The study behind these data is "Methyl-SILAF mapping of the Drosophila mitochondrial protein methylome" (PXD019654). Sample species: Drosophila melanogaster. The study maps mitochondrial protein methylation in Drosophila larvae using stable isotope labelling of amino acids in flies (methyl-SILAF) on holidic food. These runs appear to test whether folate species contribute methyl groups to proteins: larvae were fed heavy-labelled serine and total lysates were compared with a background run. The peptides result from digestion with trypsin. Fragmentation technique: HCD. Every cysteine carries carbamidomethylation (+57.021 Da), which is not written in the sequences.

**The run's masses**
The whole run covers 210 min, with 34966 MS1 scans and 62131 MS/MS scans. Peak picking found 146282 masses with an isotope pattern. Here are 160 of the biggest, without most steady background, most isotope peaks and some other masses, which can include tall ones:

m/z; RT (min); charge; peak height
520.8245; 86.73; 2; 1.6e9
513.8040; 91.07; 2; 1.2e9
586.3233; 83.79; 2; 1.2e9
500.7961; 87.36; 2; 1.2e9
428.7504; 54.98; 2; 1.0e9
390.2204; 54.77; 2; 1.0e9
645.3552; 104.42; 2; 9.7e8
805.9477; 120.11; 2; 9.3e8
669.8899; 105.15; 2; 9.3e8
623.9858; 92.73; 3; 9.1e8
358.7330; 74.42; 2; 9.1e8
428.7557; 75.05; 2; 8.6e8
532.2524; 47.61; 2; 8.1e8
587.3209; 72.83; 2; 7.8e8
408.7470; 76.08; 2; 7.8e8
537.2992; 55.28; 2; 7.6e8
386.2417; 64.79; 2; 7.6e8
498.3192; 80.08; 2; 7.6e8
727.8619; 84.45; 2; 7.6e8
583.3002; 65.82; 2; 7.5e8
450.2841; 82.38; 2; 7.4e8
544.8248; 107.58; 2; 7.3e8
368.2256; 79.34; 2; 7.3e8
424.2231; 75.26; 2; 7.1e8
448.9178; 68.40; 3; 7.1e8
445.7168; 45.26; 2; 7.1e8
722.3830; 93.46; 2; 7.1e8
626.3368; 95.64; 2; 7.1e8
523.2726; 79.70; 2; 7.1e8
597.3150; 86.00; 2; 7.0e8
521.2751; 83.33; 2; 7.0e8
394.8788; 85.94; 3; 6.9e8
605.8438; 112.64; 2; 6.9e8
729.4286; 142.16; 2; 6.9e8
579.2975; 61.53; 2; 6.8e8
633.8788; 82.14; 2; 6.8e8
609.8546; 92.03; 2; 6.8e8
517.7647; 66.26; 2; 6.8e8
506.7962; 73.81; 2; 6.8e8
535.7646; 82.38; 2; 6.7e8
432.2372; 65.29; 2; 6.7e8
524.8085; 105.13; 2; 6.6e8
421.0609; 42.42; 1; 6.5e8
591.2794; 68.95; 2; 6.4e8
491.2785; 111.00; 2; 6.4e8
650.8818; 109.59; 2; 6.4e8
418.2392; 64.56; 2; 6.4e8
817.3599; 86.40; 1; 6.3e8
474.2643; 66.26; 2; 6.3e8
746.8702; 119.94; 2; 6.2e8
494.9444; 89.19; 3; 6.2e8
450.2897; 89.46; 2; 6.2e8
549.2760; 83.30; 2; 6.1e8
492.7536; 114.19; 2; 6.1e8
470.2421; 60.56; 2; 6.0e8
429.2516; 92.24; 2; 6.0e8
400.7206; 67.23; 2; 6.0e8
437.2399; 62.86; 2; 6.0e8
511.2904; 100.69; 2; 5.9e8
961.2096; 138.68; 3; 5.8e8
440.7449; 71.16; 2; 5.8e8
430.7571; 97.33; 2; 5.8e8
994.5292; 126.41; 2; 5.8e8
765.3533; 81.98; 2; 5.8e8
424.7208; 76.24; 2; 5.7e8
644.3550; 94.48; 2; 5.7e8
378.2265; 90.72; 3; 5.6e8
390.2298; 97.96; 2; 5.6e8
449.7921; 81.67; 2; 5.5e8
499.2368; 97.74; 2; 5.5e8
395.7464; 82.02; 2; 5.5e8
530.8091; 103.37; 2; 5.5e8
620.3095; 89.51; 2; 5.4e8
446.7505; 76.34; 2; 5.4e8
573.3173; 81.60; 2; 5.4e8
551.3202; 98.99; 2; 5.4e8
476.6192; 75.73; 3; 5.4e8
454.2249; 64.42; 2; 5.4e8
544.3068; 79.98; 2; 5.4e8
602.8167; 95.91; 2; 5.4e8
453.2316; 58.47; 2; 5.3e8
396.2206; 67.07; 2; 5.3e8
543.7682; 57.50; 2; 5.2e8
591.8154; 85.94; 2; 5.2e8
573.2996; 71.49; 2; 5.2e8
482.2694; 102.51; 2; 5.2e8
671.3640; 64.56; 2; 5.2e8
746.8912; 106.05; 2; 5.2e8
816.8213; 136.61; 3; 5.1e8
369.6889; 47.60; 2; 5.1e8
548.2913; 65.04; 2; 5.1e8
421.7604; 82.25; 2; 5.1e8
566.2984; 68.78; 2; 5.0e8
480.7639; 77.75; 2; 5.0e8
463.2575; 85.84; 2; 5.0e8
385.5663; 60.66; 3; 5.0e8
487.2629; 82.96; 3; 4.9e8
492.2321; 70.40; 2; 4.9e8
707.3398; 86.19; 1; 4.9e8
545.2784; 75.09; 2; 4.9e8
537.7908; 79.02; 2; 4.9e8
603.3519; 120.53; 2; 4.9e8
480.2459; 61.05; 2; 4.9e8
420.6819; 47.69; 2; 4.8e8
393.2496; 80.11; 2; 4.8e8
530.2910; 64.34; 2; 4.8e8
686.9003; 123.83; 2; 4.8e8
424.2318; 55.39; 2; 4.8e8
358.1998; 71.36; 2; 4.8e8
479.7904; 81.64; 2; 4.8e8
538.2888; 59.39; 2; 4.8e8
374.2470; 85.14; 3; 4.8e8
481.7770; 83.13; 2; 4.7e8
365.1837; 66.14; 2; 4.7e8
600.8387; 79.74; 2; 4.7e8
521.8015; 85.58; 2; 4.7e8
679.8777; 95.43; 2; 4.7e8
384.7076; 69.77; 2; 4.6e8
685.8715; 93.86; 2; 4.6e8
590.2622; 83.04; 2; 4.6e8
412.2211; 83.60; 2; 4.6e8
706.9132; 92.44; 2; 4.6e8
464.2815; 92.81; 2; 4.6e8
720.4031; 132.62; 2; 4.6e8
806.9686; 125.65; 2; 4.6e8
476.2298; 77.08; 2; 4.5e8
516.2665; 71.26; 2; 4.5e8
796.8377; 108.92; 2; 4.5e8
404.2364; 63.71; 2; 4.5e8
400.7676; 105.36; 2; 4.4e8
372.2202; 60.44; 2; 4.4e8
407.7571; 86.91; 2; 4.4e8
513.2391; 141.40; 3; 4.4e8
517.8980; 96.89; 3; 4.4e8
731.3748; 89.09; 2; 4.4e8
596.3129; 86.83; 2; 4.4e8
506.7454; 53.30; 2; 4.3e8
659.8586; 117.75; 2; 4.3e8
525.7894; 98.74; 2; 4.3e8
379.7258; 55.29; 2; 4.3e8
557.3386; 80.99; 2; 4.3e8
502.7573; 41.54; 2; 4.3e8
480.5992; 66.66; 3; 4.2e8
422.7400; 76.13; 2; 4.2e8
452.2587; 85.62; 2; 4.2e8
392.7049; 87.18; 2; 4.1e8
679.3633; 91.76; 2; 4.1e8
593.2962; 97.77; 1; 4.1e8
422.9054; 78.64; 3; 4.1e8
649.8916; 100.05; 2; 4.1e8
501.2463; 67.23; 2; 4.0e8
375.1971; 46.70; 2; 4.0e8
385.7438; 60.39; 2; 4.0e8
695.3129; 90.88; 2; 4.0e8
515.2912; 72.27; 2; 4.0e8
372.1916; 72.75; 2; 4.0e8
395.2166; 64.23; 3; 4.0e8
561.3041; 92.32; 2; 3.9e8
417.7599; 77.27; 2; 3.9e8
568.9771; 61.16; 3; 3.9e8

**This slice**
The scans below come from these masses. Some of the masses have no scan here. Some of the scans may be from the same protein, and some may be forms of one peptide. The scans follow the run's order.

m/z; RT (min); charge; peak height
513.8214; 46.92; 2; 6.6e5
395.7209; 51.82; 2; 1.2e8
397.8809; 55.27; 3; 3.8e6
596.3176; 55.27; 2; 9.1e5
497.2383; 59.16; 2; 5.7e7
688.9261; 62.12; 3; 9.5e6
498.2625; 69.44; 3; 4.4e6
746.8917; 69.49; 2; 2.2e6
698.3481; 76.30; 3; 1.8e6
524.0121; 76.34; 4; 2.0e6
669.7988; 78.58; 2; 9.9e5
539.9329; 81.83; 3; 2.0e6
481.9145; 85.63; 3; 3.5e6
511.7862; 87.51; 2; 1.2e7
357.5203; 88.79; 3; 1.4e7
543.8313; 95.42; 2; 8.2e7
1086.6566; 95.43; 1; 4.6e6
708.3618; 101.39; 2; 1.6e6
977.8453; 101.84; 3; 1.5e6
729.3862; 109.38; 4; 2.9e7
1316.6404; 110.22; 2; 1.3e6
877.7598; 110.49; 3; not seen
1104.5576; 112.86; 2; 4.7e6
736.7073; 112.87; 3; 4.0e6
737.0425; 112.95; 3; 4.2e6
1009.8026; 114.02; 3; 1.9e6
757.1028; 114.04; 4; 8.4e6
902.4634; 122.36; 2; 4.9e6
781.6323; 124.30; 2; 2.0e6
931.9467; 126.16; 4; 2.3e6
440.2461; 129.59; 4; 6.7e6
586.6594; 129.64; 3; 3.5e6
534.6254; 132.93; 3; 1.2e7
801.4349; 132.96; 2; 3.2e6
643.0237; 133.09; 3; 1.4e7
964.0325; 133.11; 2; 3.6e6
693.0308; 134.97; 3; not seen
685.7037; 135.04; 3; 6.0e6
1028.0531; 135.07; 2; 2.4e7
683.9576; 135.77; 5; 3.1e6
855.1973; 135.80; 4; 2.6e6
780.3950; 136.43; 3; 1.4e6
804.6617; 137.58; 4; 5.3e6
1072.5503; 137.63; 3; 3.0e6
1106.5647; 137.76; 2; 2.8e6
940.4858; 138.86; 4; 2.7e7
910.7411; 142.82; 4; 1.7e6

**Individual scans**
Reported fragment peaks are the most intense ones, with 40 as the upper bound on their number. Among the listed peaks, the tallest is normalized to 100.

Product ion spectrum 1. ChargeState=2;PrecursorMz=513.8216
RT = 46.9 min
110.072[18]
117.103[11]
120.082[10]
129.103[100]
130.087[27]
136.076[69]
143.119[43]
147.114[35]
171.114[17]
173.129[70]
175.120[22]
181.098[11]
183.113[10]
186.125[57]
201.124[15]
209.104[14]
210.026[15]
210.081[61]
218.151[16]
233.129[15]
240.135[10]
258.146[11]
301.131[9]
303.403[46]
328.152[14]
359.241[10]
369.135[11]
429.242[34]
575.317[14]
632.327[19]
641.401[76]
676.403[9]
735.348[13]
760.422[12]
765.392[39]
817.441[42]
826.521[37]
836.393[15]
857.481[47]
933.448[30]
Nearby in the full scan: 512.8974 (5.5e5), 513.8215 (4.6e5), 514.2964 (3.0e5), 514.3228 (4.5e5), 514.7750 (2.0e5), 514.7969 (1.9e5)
Explained peaks:
y1	147.114
y2	218.151
y7	641.401
y9	826.521
b2	201.124
b3	258.146
y1-H2O	129.103
y1-NH3	130.087
b2-H2O	183.113
b3-H2O	240.135
a2	173.129
Candidate sequences: {"TVGKPAAIAAK": "very strong"}

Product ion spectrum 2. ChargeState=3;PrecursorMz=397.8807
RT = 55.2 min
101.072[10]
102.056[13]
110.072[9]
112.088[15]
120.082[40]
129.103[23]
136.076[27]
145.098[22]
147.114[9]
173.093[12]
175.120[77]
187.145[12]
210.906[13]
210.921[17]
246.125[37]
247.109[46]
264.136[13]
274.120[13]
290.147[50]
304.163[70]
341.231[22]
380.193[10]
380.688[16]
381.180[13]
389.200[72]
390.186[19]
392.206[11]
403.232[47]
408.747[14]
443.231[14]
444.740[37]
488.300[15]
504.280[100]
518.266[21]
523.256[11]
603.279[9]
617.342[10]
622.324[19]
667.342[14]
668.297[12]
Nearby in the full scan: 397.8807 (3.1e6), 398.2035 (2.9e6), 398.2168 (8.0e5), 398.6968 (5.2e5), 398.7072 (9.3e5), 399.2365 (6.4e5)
Explained peaks:
y1	175.120
y2	304.163
y8++	518.266
b3	341.231
b4	488.300
b5	617.342
b7++	444.740
p-NH3+++	392.206
imm E	102.056
imm R-NH3	112.088
imm F	120.082
Candidate sequences: {"RLAFERDER": "very strong"}

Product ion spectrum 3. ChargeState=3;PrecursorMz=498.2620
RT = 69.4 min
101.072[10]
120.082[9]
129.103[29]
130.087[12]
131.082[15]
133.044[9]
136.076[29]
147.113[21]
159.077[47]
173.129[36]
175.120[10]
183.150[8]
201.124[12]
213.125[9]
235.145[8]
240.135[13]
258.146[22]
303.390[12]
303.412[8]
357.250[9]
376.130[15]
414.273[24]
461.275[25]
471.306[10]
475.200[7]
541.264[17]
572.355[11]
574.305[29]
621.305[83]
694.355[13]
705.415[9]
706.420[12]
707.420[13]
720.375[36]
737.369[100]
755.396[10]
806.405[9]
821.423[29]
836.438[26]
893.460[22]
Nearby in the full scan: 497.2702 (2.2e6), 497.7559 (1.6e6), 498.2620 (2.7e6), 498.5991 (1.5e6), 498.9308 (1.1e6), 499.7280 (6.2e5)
Explained peaks:
y1	147.113
y4	461.275
y5	621.305
y6	720.375
y7	821.423
b2	258.146
y1-H2O	129.103
y1-NH3	130.087
b2-H2O	240.135
b5-H2O	541.264
b7-H2O	755.396
internal CSQ	376.130
internal VCSQ	475.200
imm Q	101.072
imm C(cam)	133.044
Candidate sequences: {"EKDVSITVCSQVK": "very strong"}

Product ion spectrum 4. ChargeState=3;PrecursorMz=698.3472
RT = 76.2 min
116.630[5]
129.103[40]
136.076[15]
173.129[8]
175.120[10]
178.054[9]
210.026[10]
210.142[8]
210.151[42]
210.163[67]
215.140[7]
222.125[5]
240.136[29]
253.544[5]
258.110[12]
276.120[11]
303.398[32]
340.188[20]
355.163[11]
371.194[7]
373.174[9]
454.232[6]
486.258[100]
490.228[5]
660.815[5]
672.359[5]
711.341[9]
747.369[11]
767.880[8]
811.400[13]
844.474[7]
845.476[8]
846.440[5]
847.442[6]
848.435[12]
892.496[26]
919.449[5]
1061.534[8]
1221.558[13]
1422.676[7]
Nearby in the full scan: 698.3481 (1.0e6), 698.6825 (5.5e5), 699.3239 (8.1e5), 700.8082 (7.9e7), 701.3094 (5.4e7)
Relative to scan 3, the neutral mass is about 600.26 Da heavier. Moved by the same mass: that scan's y1 to 747.369 (y6 here), y4 to 1061.534 (y9 here), y5 to 1221.558 (y10 here).
Explained peaks:
y1	175.120
y4	490.228
y6	747.369
y7	846.440
y9	1061.534
y10	1221.558
y11++	660.815
y12++	711.341
y13++	767.880
y14++	811.400
b3	373.174
b6	672.359
b2-H2O	240.136
b3-H2O	355.163
b4-H2O	454.232
internal VKEE	486.258
Candidate sequences: {"EKDVSITVCSQVKEEADR": "very strong"}

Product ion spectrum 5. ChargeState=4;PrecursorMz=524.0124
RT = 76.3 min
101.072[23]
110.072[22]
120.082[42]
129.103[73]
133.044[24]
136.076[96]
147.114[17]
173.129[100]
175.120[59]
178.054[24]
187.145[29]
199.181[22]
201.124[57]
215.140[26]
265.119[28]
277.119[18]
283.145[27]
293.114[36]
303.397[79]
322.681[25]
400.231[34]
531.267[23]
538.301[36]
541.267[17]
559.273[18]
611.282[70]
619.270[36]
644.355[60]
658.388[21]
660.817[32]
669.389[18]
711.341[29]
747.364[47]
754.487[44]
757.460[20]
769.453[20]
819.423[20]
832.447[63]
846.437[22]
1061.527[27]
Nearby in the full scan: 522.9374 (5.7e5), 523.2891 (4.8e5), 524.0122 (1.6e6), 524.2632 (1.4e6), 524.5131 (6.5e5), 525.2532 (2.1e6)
Same neutral mass as scan 4, in a different charge state and at about the same time. The peaks in common include that scan's y1, y6, y7, y9, y11++ and y12++.
Explained peaks:
y1	175.120
y5	619.270
y6	747.364
y7	846.437
y9	1061.527
y9++	531.267
y10++	611.282
y11++	660.817
y12++	711.341
y14+++	541.267
b5	559.273
imm Q	101.072
imm C(cam)	133.044
Candidate sequences: {"EKDVSITVCSQVKEEADR": "very strong"}

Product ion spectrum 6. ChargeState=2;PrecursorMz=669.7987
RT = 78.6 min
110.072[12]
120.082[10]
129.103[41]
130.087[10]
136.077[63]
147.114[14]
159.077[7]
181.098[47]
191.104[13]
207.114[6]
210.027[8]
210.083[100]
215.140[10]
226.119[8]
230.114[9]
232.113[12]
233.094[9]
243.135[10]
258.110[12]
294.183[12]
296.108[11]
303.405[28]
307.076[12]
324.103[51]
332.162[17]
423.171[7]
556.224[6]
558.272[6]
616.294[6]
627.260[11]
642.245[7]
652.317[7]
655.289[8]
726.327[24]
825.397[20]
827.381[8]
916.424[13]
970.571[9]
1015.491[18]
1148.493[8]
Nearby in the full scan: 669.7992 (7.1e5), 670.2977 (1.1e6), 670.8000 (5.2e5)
Explained peaks:
y2	191.104
y5	558.272
y9	916.424
y10	1015.491
b2	324.103
b3	423.171
b10	1148.493
y8-H2O	827.381
a2	296.108
internal AEG	258.110
imm H	110.072
imm Y	136.077
Candidate sequences: {"YCVAEGTHMVTA": "moderate"}

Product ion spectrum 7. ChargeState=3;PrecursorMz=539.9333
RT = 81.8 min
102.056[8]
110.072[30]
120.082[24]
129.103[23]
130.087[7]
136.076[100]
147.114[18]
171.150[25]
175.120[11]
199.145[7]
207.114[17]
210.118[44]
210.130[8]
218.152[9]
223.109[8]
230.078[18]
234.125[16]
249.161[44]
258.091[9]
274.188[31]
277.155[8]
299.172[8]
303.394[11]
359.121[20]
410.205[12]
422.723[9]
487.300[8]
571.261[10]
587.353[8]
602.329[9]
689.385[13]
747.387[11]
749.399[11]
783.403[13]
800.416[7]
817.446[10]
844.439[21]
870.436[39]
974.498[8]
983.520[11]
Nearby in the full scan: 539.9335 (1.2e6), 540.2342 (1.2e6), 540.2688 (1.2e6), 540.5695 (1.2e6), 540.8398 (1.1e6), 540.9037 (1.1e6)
Explained peaks:
y1	147.114
y2	218.152
y7	783.403
y8	870.436
y9	983.520
b2	277.155
y1-H2O	129.103
y1-NH3	130.087
a2	249.161
internal NDE	359.121
imm E	102.056
imm H	110.072
imm Y	136.076
Candidate sequences: {"YLNDEISGLHEEAK": "strong"}

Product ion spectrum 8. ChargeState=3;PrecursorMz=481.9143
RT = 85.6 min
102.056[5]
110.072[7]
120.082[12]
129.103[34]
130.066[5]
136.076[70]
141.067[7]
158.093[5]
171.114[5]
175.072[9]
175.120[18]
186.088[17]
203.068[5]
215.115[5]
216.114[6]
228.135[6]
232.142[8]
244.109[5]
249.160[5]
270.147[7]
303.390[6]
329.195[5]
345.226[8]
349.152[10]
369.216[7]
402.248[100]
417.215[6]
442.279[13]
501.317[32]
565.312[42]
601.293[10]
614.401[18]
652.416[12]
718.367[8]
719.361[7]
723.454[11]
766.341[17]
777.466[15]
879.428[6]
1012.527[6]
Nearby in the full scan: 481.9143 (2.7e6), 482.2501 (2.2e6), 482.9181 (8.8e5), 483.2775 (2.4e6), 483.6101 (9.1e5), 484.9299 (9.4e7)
Explained peaks:
y1	175.120
y2	232.142
y3	345.226
y4	402.248
y5	565.312
y9	1012.527
b2	203.068
b7	766.341
b8	879.428
y1-NH3	158.093
y2-NH3	215.115
a2	175.072
internal GL	171.114
internal NL	228.135
imm Y	136.076
Candidate sequences: {"DSTKYGNLYGLGR": "very strong"}
Likely also present: ANYIVGGLR [z=2] - b2 186.088, b3 349.152, y5 501.317, y6 614.401, y7 777.466

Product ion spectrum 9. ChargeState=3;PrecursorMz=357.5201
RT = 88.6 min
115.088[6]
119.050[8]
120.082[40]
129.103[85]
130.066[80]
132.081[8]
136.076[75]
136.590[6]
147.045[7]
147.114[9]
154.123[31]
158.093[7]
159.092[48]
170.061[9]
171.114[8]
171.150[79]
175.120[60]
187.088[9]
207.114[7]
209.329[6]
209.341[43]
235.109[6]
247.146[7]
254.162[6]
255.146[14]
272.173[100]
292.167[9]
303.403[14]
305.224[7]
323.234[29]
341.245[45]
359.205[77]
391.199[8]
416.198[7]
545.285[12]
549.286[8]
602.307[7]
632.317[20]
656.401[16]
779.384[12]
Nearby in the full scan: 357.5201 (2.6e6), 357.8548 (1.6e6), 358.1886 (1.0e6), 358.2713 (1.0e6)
Explained peaks:
y1	175.120
y2	272.173
y2++	136.590
y3	359.205
y4	545.285
y5	632.317
y6	779.384
b2	292.167
y1-NH3	158.093
y2-H2O	254.162
y2-NH3	255.146
internal FS-CO	207.114
internal FS	235.109
internal KFSW	549.286
imm F	120.082
imm Y	136.076
imm W	159.092
Candidate sequences: {"YKFSWSPR": "very strong"}

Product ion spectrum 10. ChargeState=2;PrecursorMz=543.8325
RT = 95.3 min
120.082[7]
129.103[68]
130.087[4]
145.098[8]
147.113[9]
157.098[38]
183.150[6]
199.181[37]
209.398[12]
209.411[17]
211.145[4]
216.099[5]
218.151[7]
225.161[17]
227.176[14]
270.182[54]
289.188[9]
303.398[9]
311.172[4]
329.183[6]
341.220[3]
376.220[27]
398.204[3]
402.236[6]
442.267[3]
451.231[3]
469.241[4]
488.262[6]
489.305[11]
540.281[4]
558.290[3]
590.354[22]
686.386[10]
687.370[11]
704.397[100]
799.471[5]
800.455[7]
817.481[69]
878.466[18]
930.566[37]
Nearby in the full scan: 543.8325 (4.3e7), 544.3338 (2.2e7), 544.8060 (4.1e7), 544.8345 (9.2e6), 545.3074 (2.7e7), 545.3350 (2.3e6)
Explained peaks:
y1	147.113
y2	218.151
y3	289.188
y4	376.220
y5	489.305
y6	590.354
y7	704.397
y8	817.481
y9	930.566
b2	157.098
b3	270.182
y1-NH3	130.087
y7-H2O	686.386
y7-NH3	687.370
y8-H2O	799.471
y8-NH3	800.455
a2	129.103
internal LL-CO	199.181
internal NT	216.099
internal LL	227.176
internal LNT-H2O	311.172
internal LNT	329.183
internal LLN	341.220
internal LLNT	442.267
Candidate sequences: {"GVLLNTLSAAK": "very strong"}

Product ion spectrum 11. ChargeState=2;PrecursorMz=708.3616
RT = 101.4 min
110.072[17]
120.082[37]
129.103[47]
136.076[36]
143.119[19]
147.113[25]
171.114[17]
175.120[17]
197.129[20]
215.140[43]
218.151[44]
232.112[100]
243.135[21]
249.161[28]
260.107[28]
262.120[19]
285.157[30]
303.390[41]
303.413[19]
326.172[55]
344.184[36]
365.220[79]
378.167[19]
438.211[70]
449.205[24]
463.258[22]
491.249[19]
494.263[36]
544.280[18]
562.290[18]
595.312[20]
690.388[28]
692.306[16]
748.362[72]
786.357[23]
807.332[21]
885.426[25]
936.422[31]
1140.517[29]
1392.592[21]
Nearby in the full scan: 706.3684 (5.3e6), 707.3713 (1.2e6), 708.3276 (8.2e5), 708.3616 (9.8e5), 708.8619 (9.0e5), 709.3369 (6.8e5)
Explained peaks:
y4	438.211
y7	786.357
y8	885.426
b2	171.114
b3	285.157
a2	143.119
imm H	110.072
imm F	120.082
imm Y	136.076
Candidate sequences: {"GINFVVYGQPQGH": "moderate"}

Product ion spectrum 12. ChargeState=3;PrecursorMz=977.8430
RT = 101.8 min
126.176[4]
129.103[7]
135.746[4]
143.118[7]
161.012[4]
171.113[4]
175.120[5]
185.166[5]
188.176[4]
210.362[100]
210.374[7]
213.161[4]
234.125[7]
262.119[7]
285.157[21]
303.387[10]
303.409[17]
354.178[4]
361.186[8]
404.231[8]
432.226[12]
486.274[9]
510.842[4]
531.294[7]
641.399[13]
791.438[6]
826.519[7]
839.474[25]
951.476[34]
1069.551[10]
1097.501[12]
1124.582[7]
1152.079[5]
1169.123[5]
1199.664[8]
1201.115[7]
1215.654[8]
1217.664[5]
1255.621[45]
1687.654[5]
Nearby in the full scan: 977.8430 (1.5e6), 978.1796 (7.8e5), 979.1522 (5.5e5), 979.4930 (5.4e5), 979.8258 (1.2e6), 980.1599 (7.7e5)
Explained peaks:
y7	641.399
y9	826.519
y22++	1069.551
b2	171.113
b3	285.157
b4	432.226
b5	531.294
y1-H2O	129.103
a2	143.118
a4	404.231
Candidate sequences: {"GINFVVYGQPQGHSAMAM[+15.9949]TVGKPAAIAAK via the M+1 peak": "weak", "GINFVVYGQPQGHSAM[+15.9949]AMTVGKPAAIAAK via the M+1 peak": "very weak"}
Localization is not certain.

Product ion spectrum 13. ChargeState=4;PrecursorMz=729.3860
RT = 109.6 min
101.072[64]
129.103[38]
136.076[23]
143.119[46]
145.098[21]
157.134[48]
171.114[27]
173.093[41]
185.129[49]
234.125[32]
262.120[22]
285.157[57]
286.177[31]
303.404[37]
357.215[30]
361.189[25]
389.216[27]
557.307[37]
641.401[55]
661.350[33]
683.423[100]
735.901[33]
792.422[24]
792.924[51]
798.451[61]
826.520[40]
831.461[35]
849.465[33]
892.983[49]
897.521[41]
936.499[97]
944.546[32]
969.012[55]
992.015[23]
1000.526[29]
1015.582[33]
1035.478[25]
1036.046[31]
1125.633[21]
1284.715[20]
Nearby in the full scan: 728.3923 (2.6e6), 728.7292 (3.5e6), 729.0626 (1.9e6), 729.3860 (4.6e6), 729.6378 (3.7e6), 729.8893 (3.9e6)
Explained peaks:
y3++	145.098
y7	641.401
y9	826.520
y20++	969.012
b2	171.114
b3	285.157
y1-H2O	129.103
a2	143.119
internal NFV	361.189
imm Q	101.072
imm Y	136.076
Candidate sequences: {"GINFVVYGQPQGHSAMAMTVGKPAAIAAK": "weak"}

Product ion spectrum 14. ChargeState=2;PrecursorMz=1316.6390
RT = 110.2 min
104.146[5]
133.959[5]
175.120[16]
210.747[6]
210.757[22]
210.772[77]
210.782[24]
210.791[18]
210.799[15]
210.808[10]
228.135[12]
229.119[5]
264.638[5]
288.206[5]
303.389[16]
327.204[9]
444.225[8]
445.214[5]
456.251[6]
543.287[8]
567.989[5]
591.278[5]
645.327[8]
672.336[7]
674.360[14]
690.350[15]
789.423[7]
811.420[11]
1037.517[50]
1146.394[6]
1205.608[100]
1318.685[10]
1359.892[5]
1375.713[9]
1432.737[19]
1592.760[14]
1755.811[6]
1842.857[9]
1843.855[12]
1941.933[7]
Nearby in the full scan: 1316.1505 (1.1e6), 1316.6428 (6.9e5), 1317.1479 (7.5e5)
Explained peaks:
y1	175.120
y2	288.206
y6	674.360
y7	811.420
y9	1037.517
y11	1205.608
y12	1318.685
y13	1375.713
y14	1432.737
y15	1592.760
y16	1755.811
y17	1842.857
y18	1941.933
b3	228.135
b4	327.204
b5	456.251
b6	543.287
b7	690.350
b8	789.423
b7-H2O	672.336
internal VE	229.119
y17 isotope	1843.855
Candidate sequences: {"GAVVESFVSYCGGLPAPEHSNNALR via the M+1 peak": "very strong"}

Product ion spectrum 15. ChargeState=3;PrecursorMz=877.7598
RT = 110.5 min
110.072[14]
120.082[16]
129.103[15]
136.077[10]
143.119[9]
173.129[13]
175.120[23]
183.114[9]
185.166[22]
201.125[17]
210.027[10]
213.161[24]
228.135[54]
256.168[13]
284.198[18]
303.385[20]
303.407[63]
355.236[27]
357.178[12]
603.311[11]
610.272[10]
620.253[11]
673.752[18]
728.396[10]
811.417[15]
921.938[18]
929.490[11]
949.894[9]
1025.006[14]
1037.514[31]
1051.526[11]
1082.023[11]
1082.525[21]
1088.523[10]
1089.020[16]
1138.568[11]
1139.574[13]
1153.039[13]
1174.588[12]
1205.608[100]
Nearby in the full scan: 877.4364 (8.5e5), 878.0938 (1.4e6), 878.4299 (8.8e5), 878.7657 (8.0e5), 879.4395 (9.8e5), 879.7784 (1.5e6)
Explained peaks:
y1	175.120
y7	811.417
y9	1037.514
y11	1205.608
y11++	603.311
y17++	921.938
y20++	1088.523
y21++	1153.039
b3	228.135
imm H	110.072
imm F	120.082
imm Y	136.077
y20++ isotope	1089.020
Candidate sequences: {"GAVVESFVSYCGGLPAPEHSNNALR": "strong"}

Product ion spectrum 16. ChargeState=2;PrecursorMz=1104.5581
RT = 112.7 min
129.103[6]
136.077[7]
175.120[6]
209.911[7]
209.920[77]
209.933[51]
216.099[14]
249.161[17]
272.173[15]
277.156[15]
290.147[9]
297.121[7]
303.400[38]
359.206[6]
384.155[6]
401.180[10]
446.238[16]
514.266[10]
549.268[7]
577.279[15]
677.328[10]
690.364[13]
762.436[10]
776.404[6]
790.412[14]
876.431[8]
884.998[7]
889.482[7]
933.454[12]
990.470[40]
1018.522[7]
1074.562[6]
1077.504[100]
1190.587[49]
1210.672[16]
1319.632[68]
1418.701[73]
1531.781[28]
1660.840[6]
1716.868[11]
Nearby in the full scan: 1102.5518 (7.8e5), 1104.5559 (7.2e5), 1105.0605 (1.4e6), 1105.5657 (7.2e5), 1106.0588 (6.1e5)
Explained peaks:
y1	175.120
y2	272.173
y3	359.206
y4	446.238
y5	577.279
y6	690.364
y8	876.431
y9	933.454
y10	990.470
y11	1077.504
y12	1190.587
y13	1319.632
y14	1418.701
y15	1531.781
y17	1716.868
b2	277.156
b5	549.268
b6	677.328
b7	790.412
b8	889.482
b9	1018.522
a2	249.161
internal SQ	216.099
internal SQGQ	401.180
imm Y	136.077
Candidate sequences: {"YLSQGQIVEISGGGELMSSPR": "very strong"}

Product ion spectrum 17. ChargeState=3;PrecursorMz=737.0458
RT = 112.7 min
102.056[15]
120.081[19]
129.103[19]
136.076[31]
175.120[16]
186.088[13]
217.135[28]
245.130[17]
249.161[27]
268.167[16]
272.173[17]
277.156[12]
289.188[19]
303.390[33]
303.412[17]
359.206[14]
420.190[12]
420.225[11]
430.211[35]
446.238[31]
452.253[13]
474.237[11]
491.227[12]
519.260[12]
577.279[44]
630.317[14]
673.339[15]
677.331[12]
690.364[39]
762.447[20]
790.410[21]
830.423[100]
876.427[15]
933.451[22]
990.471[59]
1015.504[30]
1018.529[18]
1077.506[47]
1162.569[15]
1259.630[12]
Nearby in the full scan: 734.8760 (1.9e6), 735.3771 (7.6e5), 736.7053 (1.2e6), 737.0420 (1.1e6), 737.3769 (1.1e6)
Explained peaks:
y1	175.120
y2	272.173
y3	359.206
y4	446.238
y5	577.279
y6	690.364
y8	876.427
y9	933.451
y10	990.471
y11	1077.506
y16++	830.423
b2	277.156
b6	677.331
b7	790.410
b9	1018.529
y6-NH3	673.339
b4-H2O	474.237
a2	249.161
internal QG	186.088
imm E	102.056
imm Y	136.076
Candidate sequences: {"YLSQGQIVEISGGGELMSSPR via the M+1 peak": "very strong"}

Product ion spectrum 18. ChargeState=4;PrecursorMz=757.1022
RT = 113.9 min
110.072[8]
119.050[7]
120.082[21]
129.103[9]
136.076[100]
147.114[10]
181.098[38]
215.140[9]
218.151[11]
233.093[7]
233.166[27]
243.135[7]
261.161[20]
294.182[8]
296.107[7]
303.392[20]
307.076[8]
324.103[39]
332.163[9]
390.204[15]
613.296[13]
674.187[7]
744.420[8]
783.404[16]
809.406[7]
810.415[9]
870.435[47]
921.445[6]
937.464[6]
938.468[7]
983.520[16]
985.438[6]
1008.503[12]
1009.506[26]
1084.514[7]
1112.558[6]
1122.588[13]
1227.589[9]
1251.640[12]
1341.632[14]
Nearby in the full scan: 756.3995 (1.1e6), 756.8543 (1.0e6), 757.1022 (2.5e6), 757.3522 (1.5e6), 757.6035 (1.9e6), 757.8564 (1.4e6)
Explained peaks:
y1	147.114
y2	218.151
y5	613.296
y7	783.404
y8	870.435
y9	983.520
y10	1112.558
y11	1227.589
y12	1341.632
b2	324.103
y1-H2O	129.103
a2	296.107
internal EI-CO	215.140
internal EI	243.135
internal MVT	332.163
imm H	110.072
imm Y	136.076
Candidate sequences: {"YCVAEGTHMVTASYLNDEISGLHEEAK via the M+1 peak": "strong"}

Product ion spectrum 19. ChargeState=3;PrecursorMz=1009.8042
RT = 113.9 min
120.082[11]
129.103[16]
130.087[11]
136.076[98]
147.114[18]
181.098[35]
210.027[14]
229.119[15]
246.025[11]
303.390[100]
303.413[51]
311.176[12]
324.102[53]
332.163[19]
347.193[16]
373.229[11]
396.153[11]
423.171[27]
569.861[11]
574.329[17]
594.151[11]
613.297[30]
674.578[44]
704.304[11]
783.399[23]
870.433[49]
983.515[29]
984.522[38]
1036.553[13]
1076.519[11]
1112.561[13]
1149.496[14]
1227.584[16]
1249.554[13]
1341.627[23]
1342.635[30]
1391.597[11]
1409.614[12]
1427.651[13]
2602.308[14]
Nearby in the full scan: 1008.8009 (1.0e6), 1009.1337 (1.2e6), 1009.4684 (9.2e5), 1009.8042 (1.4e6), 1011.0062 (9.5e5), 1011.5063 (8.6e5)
Explained peaks:
y1	147.114
y3	347.193
y5	613.297
y7	783.399
y8	870.433
y9	983.515
y10	1112.561
y11	1227.584
y12	1341.627
b2	324.102
b3	423.171
b11	1249.554
b13++	704.304
y1-H2O	129.103
y1-NH3	130.087
y25-NH3++	1342.635
internal MVT	332.163
internal HEE	396.153
imm Y	136.076
y9 isotope	984.522
Candidate sequences: {"YCVAEGTHMVTASYLNDEISGLHEEAK via the M+3 peak": "very strong"}

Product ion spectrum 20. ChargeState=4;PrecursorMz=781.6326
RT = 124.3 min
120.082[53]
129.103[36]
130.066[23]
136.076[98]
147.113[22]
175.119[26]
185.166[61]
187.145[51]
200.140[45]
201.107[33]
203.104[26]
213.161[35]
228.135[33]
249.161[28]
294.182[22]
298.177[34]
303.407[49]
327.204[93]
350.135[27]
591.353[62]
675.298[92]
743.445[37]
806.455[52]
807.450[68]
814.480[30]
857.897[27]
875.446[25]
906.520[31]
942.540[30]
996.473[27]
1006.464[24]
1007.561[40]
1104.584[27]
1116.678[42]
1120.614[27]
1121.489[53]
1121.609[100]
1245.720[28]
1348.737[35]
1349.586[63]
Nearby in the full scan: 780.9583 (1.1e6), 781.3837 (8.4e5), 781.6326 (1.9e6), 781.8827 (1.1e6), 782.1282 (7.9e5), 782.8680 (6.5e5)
Explained peaks:
y1	175.119
y7	875.446
y15++	857.897
imm Y	136.076
Candidate sequences: {"LAQQYAGVDSVYLDVNESTGHLQELCGR via the M+1 peak": "weak"}

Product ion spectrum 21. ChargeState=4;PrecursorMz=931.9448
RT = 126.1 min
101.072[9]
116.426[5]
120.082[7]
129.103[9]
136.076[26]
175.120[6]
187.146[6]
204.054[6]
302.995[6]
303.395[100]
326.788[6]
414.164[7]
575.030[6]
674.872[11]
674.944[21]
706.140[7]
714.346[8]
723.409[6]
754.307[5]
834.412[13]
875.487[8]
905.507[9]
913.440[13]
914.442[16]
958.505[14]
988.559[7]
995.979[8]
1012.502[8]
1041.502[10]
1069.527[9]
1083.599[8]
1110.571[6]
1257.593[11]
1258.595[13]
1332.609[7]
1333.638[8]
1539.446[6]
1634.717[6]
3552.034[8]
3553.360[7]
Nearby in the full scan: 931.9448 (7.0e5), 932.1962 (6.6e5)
Explained peaks:
y1	175.120
y8	1012.502
y9	1069.527
y16++	914.442
y17++	995.979
b6	714.346
b8	913.440
b9	1041.502
imm Q	101.072
imm Y	136.076
Candidate sequences: {"EEADRLAQQYAGVDSVYLDVNESTGHLQELCGR via the M+2 peak": "strong"}

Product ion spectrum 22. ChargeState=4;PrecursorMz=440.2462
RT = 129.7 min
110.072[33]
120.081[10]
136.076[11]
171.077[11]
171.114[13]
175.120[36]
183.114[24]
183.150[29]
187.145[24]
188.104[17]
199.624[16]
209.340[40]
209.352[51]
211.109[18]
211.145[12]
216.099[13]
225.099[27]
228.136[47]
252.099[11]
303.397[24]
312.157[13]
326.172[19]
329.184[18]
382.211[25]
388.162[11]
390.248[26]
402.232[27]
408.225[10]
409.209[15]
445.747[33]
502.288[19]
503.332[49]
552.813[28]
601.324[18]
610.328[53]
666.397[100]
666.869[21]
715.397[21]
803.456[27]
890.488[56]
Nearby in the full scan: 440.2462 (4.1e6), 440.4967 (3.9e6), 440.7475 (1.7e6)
Explained peaks:
y1	175.120
y3	390.248
y4	503.332
y5	666.397
y6	803.456
y6++	402.232
y7	890.488
y7++	445.747
y8++	502.288
y9++	552.813
y10++	610.328
y11++	666.869
y12++	715.397
b2	228.136
b3	329.184
y10-H2O++	601.324
b2-NH3	211.109
b3-NH3	312.157
b4-H2O	408.225
b4-NH3	409.209
internal PL-CO	183.150
internal NT-CO	188.104
internal PL	211.145
internal NT	216.099
internal SH	225.099
internal PLD	326.172
internal SHY	388.162
imm H	110.072
imm Y	136.076
Candidate sequences: {"LNTPLDTLSHYLSKR": "very strong"}

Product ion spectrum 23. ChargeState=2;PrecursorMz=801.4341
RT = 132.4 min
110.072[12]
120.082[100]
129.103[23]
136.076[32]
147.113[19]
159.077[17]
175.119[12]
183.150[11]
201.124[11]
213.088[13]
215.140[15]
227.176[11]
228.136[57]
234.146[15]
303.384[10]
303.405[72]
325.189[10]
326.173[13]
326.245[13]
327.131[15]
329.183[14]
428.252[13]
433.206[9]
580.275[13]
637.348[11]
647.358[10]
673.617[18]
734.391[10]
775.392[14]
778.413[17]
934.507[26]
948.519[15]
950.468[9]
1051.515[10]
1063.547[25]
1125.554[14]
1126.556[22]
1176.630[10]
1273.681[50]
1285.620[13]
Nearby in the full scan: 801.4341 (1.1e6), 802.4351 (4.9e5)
Against scan 22, the neutral mass is about 156.10 Da lighter. Recurring here: that scan's b2 and b3. Shifted by that mass, divided by the ion's charge: that scan's y3 to 234.146 (y2 here), y6 to 647.358 (y5 here), y7 to 734.391 (y6 here), y12++ to 637.348 (y11++ here).
Explained peaks:
y1	147.113
y2	234.146
y5	647.358
y6	734.391
y8	948.519
y9	1063.547
y10	1176.630
y11	1273.681
y11++	637.348
b2	228.136
b3	329.183
y1-H2O	129.103
internal PLD	326.173
imm H	110.072
imm Y	136.076
Candidate sequences: {"LNTPLDTLSHYLSK": "very strong"}

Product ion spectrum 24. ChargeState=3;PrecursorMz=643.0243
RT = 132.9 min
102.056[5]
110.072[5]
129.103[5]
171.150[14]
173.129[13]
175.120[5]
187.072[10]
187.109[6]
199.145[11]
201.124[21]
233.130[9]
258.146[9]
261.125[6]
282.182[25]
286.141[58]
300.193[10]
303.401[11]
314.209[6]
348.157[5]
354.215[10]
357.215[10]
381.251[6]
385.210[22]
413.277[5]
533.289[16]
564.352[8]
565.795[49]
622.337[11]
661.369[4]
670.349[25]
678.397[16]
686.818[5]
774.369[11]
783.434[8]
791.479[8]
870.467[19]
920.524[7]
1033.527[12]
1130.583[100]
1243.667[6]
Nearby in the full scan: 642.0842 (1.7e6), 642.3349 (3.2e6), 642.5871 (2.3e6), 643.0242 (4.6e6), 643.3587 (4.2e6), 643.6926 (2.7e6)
Explained peaks:
y1	175.120
y5	533.289
y6	670.349
y7	783.434
y8	870.467
y9	1033.527
y10	1130.583
y10++	565.795
y11	1243.667
y11++	622.337
b2	187.072
b3	286.141
b4	385.210
a3	258.146
a4	357.215
internal VV-CO	171.150
internal SL-CO	173.129
internal VS	187.109
internal VV	199.145
internal SL	201.124
internal PY-CO	233.130
internal PY	261.125
internal VSL-H2O	282.182
internal VSL	300.193
internal SLL	314.209
internal PYS	348.157
internal VSLL	413.277
imm H	110.072
Candidate sequences: {"ADVVVSLLPYSLHGMVAR": "very strong"}

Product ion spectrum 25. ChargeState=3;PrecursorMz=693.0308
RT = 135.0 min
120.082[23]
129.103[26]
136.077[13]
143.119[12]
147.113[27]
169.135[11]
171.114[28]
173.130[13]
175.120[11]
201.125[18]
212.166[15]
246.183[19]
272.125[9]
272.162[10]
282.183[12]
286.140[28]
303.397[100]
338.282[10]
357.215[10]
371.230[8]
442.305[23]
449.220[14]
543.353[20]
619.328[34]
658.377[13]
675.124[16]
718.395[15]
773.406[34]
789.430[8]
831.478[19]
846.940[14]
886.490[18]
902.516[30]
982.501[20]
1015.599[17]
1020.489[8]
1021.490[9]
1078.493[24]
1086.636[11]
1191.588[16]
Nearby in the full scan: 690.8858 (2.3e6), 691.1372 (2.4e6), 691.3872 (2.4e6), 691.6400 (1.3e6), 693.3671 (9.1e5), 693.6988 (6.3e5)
Explained peaks:
y1	147.113
y2	246.183
y3++	173.130
y4	442.305
y5	543.353
y6	658.377
y7	773.406
y8	886.490
y15++	789.430
y16++	846.940
y19++	982.501
b2	171.114
b3	286.140
b10	1021.490
b12	1191.588
y1-H2O	129.103
a2	143.119
internal SL	201.125
internal GDV	272.125
internal SLGL	371.230
Candidate sequences: {"IGDVDGIESLGLLDDTPVVK and a sodium ion in place of a proton (+21.982 Da), position not fixed by the fragments": "strong"}

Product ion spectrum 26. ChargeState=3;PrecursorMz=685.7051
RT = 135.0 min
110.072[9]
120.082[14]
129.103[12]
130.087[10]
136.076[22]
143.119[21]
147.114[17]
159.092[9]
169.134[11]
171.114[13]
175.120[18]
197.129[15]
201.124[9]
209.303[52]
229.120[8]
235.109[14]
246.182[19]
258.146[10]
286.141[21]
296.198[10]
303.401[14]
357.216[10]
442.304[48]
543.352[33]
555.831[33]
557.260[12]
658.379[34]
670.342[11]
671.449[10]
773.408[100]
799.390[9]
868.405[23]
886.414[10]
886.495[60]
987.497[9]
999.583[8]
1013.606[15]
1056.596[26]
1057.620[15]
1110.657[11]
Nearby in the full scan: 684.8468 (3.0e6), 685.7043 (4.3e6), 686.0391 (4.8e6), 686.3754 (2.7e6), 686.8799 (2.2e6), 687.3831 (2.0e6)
Against scan 25, this peptide measures about 21.98 Da lighter. The peaks in common include scan 25's b3, y1, y2, y4, y5, y6, y7 and y8.
Explained peaks:
y1	147.114
y2	246.182
y4	442.304
y5	543.352
y6	658.379
y7	773.408
y8	886.495
y9	999.583
y10	1056.596
b2	171.114
b3	286.141
b6	557.260
b7	670.342
b8	799.390
b9	886.414
y1-H2O	129.103
y1-NH3	130.087
b9-H2O	868.405
a2	143.119
a3	258.146
internal PV-CO	169.134
internal PV	197.129
internal SL	201.124
internal LD	229.120
internal PVV	296.198
Candidate sequences: {"IGDVDGIESLGLLDDTPVVK": "very strong"}

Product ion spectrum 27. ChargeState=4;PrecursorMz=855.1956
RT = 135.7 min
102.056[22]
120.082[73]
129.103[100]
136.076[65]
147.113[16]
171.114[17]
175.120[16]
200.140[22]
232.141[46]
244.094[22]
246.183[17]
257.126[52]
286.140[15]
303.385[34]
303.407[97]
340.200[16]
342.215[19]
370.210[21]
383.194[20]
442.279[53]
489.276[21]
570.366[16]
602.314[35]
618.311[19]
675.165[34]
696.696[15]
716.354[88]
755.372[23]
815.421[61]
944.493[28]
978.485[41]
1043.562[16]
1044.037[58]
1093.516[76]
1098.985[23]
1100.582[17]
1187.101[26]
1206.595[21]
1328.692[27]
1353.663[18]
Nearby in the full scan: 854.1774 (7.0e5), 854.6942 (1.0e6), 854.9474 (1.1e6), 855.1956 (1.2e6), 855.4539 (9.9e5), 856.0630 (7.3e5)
Explained peaks:
y1	147.113
y5	618.311
y6	755.372
y18++	1044.037
b2	200.140
b6	570.366
b9	944.493
b10	1043.562
b11	1100.582
b13	1328.692
y1-H2O	129.103
imm E	102.056
Candidate sequences: {"AKGVTIMNEVGLDPGIDHLLALECIHEVQDK via the M+3 peak": "strong"}

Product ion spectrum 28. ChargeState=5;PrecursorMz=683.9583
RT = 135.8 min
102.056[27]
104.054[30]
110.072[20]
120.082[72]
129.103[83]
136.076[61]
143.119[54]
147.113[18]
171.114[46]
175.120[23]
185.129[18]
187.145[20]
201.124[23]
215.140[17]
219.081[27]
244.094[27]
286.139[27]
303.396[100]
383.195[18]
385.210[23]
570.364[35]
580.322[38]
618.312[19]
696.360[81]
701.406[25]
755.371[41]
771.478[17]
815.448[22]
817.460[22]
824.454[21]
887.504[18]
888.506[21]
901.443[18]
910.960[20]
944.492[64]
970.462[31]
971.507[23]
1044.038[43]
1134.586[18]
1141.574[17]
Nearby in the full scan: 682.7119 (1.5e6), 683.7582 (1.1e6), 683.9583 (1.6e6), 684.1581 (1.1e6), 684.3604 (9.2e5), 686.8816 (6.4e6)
Explained peaks:
y1	147.113
y5	618.312
y6	755.371
y18++	1044.038
y18+++	696.360
b6	570.364
b7	701.406
b8	815.448
b9	944.492
y1-H2O	129.103
internal EVG	286.139
internal GLDP	383.195
internal VGLD	385.210
imm E	102.056
imm M	104.054
imm H	110.072
Candidate sequences: {"AKGVTIMNEVGLDPGIDHLLALECIHEVQDK via the M+1 peak": "strong"}

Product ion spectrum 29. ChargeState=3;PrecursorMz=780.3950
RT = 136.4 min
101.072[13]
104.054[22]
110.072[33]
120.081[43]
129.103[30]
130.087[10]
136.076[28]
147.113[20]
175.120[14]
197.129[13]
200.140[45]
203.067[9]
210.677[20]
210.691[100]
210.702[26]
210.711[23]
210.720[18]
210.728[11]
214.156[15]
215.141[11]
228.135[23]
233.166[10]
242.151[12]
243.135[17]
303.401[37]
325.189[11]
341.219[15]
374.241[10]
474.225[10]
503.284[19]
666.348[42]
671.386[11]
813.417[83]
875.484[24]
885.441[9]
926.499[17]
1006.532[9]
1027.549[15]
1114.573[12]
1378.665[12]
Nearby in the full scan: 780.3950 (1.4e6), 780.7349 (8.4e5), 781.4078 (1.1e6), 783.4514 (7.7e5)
Explained peaks:
y1	147.113
y3	374.241
y4	503.284
y5	666.348
y6	813.417
y7	926.499
y8	1027.549
y9	1114.573
b2	242.151
b3	341.219
y1-H2O	129.103
y1-NH3	130.087
b8-NH3	875.484
b9-NH3	1006.532
a1	101.072
a2	214.156
internal TI-H2O	197.129
internal NL-CO	200.140
internal SD	203.067
internal TI	215.141
internal NL	228.135
imm M	104.054
imm H	110.072
imm F	120.081
imm Y	136.076
Candidate sequences: {"QLVIHLMGMSDSTIFYENLK": "strong"}

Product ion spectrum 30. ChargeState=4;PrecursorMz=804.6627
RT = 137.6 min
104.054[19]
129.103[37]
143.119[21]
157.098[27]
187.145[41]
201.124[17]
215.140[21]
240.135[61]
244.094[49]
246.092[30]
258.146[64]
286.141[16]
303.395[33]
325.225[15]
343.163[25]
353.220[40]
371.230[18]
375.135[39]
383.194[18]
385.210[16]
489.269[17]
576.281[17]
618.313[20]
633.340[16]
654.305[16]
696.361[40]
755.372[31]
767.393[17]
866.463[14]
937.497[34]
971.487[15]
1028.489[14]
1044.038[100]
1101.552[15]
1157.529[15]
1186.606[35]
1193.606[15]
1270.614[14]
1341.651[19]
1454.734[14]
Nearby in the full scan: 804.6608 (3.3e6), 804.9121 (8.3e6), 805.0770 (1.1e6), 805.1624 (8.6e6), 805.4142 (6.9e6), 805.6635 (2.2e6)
Explained peaks:
y4	489.269
y5	618.313
y6	755.372
y8	1028.489
y9	1157.529
y10	1270.614
y11	1341.651
y12	1454.734
y18++	1044.038
y18+++	696.361
y19++	1101.552
y21++	1186.606
b2	157.098
b3	258.146
b4	371.230
b3-H2O	240.135
b4-H2O	353.220
a2	129.103
internal TI-CO	187.145
internal VT	201.124
internal TI	215.140
internal NE	244.094
internal MN	246.092
internal EVG	286.141
internal NEV	343.163
internal MNE	375.135
internal GLDP	383.194
internal VGLD	385.210
internal PGIDHL	633.340
imm M	104.054
Candidate sequences: {"GVTIMNEVGLDPGIDHLLALECIHEVQDK": "very strong"}

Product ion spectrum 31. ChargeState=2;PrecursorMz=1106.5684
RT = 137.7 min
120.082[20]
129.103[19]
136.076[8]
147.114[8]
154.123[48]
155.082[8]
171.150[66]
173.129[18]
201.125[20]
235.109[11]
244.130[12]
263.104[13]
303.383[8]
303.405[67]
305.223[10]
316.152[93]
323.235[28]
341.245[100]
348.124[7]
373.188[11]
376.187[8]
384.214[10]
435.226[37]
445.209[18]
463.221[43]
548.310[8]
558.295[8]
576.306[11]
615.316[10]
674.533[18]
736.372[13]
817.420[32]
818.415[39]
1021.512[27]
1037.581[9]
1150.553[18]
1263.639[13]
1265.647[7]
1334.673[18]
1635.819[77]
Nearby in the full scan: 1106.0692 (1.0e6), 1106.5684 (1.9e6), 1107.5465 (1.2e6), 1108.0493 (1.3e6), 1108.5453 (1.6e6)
Explained peaks:
y1	147.114
y7	817.420
y9	1021.512
y10	1150.553
y11	1263.639
y12	1334.673
y15	1635.819
y15++	818.415
b2	201.125
b3	316.152
b4	463.221
b5	576.306
y1-H2O	129.103
b4-H2O	445.209
b5-H2O	558.295
a2	173.129
a4	435.226
a5	548.310
internal PG	155.082
internal DF-CO	235.109
internal DF	263.104
internal PGFA	373.188
internal LDF	376.187
internal PGFALE	615.316
imm F	120.082
Candidate sequences: {"SLDFLPGFALEGFPNRDSTK via the M+1 peak": "very strong"}

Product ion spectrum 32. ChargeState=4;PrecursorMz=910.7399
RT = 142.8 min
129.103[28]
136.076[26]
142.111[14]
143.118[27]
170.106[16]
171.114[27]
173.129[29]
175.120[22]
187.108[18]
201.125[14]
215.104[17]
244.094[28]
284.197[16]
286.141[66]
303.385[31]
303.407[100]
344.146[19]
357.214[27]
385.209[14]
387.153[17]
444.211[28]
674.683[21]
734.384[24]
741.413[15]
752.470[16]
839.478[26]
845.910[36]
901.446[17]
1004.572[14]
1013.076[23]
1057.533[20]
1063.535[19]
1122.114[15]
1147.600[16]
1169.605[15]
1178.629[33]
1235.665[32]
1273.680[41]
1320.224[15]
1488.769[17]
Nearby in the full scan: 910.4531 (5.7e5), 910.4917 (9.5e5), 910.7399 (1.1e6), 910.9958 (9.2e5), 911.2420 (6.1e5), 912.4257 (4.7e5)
Explained peaks:
y6	734.384
y9	1063.535
y11	1273.680
y13	1488.769
y18++	1013.076
y21++	1178.629
y24++	1320.224
b2	171.114
b3	286.141
b4	385.209
b12	1169.605
y1-H2O	129.103
y18-NH3++	1004.572
a2	143.118
a4	357.214
internal LGL	284.197
internal LDD	344.146
internal GDVD	387.153
imm Y	136.076
Candidate sequences: {"IGDVDGIESLGLLDDTPVVKLNTPLDTLSHYLSK via the M+2 peak": "strong"}

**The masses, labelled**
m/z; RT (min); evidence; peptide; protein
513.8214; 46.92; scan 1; TVGKPAAIAAK; Alpha-aminoadipic semialdehyde synthase, mitochondrial (Q6NP53)
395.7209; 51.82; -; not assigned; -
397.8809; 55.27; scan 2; RLAFERDER; Alpha-aminoadipic semialdehyde synthase, mitochondrial (Q6NP53)
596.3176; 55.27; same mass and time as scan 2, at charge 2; RLAFERDER; Alpha-aminoadipic semialdehyde synthase, mitochondrial (Q6NP53)
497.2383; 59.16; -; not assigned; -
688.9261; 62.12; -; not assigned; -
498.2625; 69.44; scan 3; EKDVSITVCSQVK; Alpha-aminoadipic semialdehyde synthase, mitochondrial (Q6NP53)
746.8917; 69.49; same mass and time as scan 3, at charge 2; EKDVSITVCSQVK; Alpha-aminoadipic semialdehyde synthase, mitochondrial (Q6NP53)
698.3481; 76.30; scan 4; EKDVSITVCSQVKEEADR; Alpha-aminoadipic semialdehyde synthase, mitochondrial (Q6NP53)
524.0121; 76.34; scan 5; EKDVSITVCSQVKEEADR; Alpha-aminoadipic semialdehyde synthase, mitochondrial (Q6NP53)
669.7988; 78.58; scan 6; YCVAEGTHMVTA (uncertain); Alpha-aminoadipic semialdehyde synthase, mitochondrial (Q6NP53), if the peptide is right
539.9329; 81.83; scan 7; YLNDEISGLHEEAK; Alpha-aminoadipic semialdehyde synthase, mitochondrial (Q6NP53)
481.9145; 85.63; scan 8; DSTKYGNLYGLGR; Alpha-aminoadipic semialdehyde synthase, mitochondrial (Q6NP53)
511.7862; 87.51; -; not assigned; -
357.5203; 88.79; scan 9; YKFSWSPR; Alpha-aminoadipic semialdehyde synthase, mitochondrial (Q6NP53)
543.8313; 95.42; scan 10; GVLLNTLSAAK; Alpha-aminoadipic semialdehyde synthase, mitochondrial (Q6NP53)
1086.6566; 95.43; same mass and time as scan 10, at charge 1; GVLLNTLSAAK; Alpha-aminoadipic semialdehyde synthase, mitochondrial (Q6NP53)
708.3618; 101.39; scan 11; GINFVVYGQPQGH (uncertain); Alpha-aminoadipic semialdehyde synthase, mitochondrial (Q6NP53), if the peptide is right
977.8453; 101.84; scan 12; GINFVVYGQPQGHSAMAM[+15.9949]TVGKPAAIAAK via the M+1 peak (site uncertain); Alpha-aminoadipic semialdehyde synthase, mitochondrial (Q6NP53)
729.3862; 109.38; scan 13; GINFVVYGQPQGHSAMAMTVGKPAAIAAK (uncertain); Alpha-aminoadipic semialdehyde synthase, mitochondrial (Q6NP53), if the peptide is right
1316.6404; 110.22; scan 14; GAVVESFVSYCGGLPAPEHSNNALR via the M+1 peak; Alpha-aminoadipic semialdehyde synthase, mitochondrial (Q6NP53)
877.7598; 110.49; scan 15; GAVVESFVSYCGGLPAPEHSNNALR; Alpha-aminoadipic semialdehyde synthase, mitochondrial (Q6NP53)
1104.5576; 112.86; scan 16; YLSQGQIVEISGGGELMSSPR; Alpha-aminoadipic semialdehyde synthase, mitochondrial (Q6NP53)
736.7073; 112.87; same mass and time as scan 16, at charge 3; YLSQGQIVEISGGGELMSSPR; Alpha-aminoadipic semialdehyde synthase, mitochondrial (Q6NP53)
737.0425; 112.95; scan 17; YLSQGQIVEISGGGELMSSPR via the M+1 peak; Alpha-aminoadipic semialdehyde synthase, mitochondrial (Q6NP53)
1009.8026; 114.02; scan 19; YCVAEGTHMVTASYLNDEISGLHEEAK via the M+3 peak; Alpha-aminoadipic semialdehyde synthase, mitochondrial (Q6NP53)
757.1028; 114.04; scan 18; YCVAEGTHMVTASYLNDEISGLHEEAK via the M+1 peak; Alpha-aminoadipic semialdehyde synthase, mitochondrial (Q6NP53)
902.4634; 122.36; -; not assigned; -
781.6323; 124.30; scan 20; LAQQYAGVDSVYLDVNESTGHLQELCGR via the M+1 peak (uncertain); Alpha-aminoadipic semialdehyde synthase, mitochondrial (Q6NP53), if the peptide is right
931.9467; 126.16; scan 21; EEADRLAQQYAGVDSVYLDVNESTGHLQELCGR via the M+2 peak; Alpha-aminoadipic semialdehyde synthase, mitochondrial (Q6NP53)
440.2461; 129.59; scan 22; LNTPLDTLSHYLSKR; Alpha-aminoadipic semialdehyde synthase, mitochondrial (Q6NP53)
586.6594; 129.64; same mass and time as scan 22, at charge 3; LNTPLDTLSHYLSKR; Alpha-aminoadipic semialdehyde synthase, mitochondrial (Q6NP53)
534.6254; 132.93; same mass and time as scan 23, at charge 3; LNTPLDTLSHYLSK; Alpha-aminoadipic semialdehyde synthase, mitochondrial (Q6NP53)
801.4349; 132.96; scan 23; LNTPLDTLSHYLSK; Alpha-aminoadipic semialdehyde synthase, mitochondrial (Q6NP53)
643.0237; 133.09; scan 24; ADVVVSLLPYSLHGMVAR; Alpha-aminoadipic semialdehyde synthase, mitochondrial (Q6NP53)
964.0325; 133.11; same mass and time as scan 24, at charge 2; ADVVVSLLPYSLHGMVAR; Alpha-aminoadipic semialdehyde synthase, mitochondrial (Q6NP53)
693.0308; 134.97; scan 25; IGDVDGIESLGLLDDTPVVK with a sodium ion in place of a proton (+21.982 Da) (unlocalised); Alpha-aminoadipic semialdehyde synthase, mitochondrial (Q6NP53)
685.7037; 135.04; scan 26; IGDVDGIESLGLLDDTPVVK; Alpha-aminoadipic semialdehyde synthase, mitochondrial (Q6NP53)
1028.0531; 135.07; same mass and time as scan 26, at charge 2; IGDVDGIESLGLLDDTPVVK; Alpha-aminoadipic semialdehyde synthase, mitochondrial (Q6NP53)
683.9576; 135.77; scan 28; AKGVTIMNEVGLDPGIDHLLALECIHEVQDK via the M+1 peak; Alpha-aminoadipic semialdehyde synthase, mitochondrial (Q6NP53)
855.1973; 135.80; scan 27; AKGVTIMNEVGLDPGIDHLLALECIHEVQDK via the M+3 peak; Alpha-aminoadipic semialdehyde synthase, mitochondrial (Q6NP53)
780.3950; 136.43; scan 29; QLVIHLMGMSDSTIFYENLK; Alpha-aminoadipic semialdehyde synthase, mitochondrial (Q6NP53)
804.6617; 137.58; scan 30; GVTIMNEVGLDPGIDHLLALECIHEVQDK; Alpha-aminoadipic semialdehyde synthase, mitochondrial (Q6NP53)
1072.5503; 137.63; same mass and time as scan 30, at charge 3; GVTIMNEVGLDPGIDHLLALECIHEVQDK; Alpha-aminoadipic semialdehyde synthase, mitochondrial (Q6NP53)
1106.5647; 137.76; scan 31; SLDFLPGFALEGFPNRDSTK via the M+1 peak; Alpha-aminoadipic semialdehyde synthase, mitochondrial (Q6NP53)
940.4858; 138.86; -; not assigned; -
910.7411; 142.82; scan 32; IGDVDGIESLGLLDDTPVVKLNTPLDTLSHYLSK via the M+2 peak; Alpha-aminoadipic semialdehyde synthase, mitochondrial (Q6NP53)

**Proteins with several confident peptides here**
- Scans 1, 2, 3, 4, 5, 7, 8, 9, 10, 12, 14, 15, 16, 17, 18, 19, 21, 22, 23, 24, 25, 26, 27, 28, 29, 30, 31 and 32: 22 peptides of Alpha-aminoadipic semialdehyde synthase, mitochondrial (BEST:CK02318, Q6NP53). These scans cover residues 541-756, 803-822, 829-871 and 893-921 of its 964 residues. Scans 6, 11, 13 and 20 may belong here too.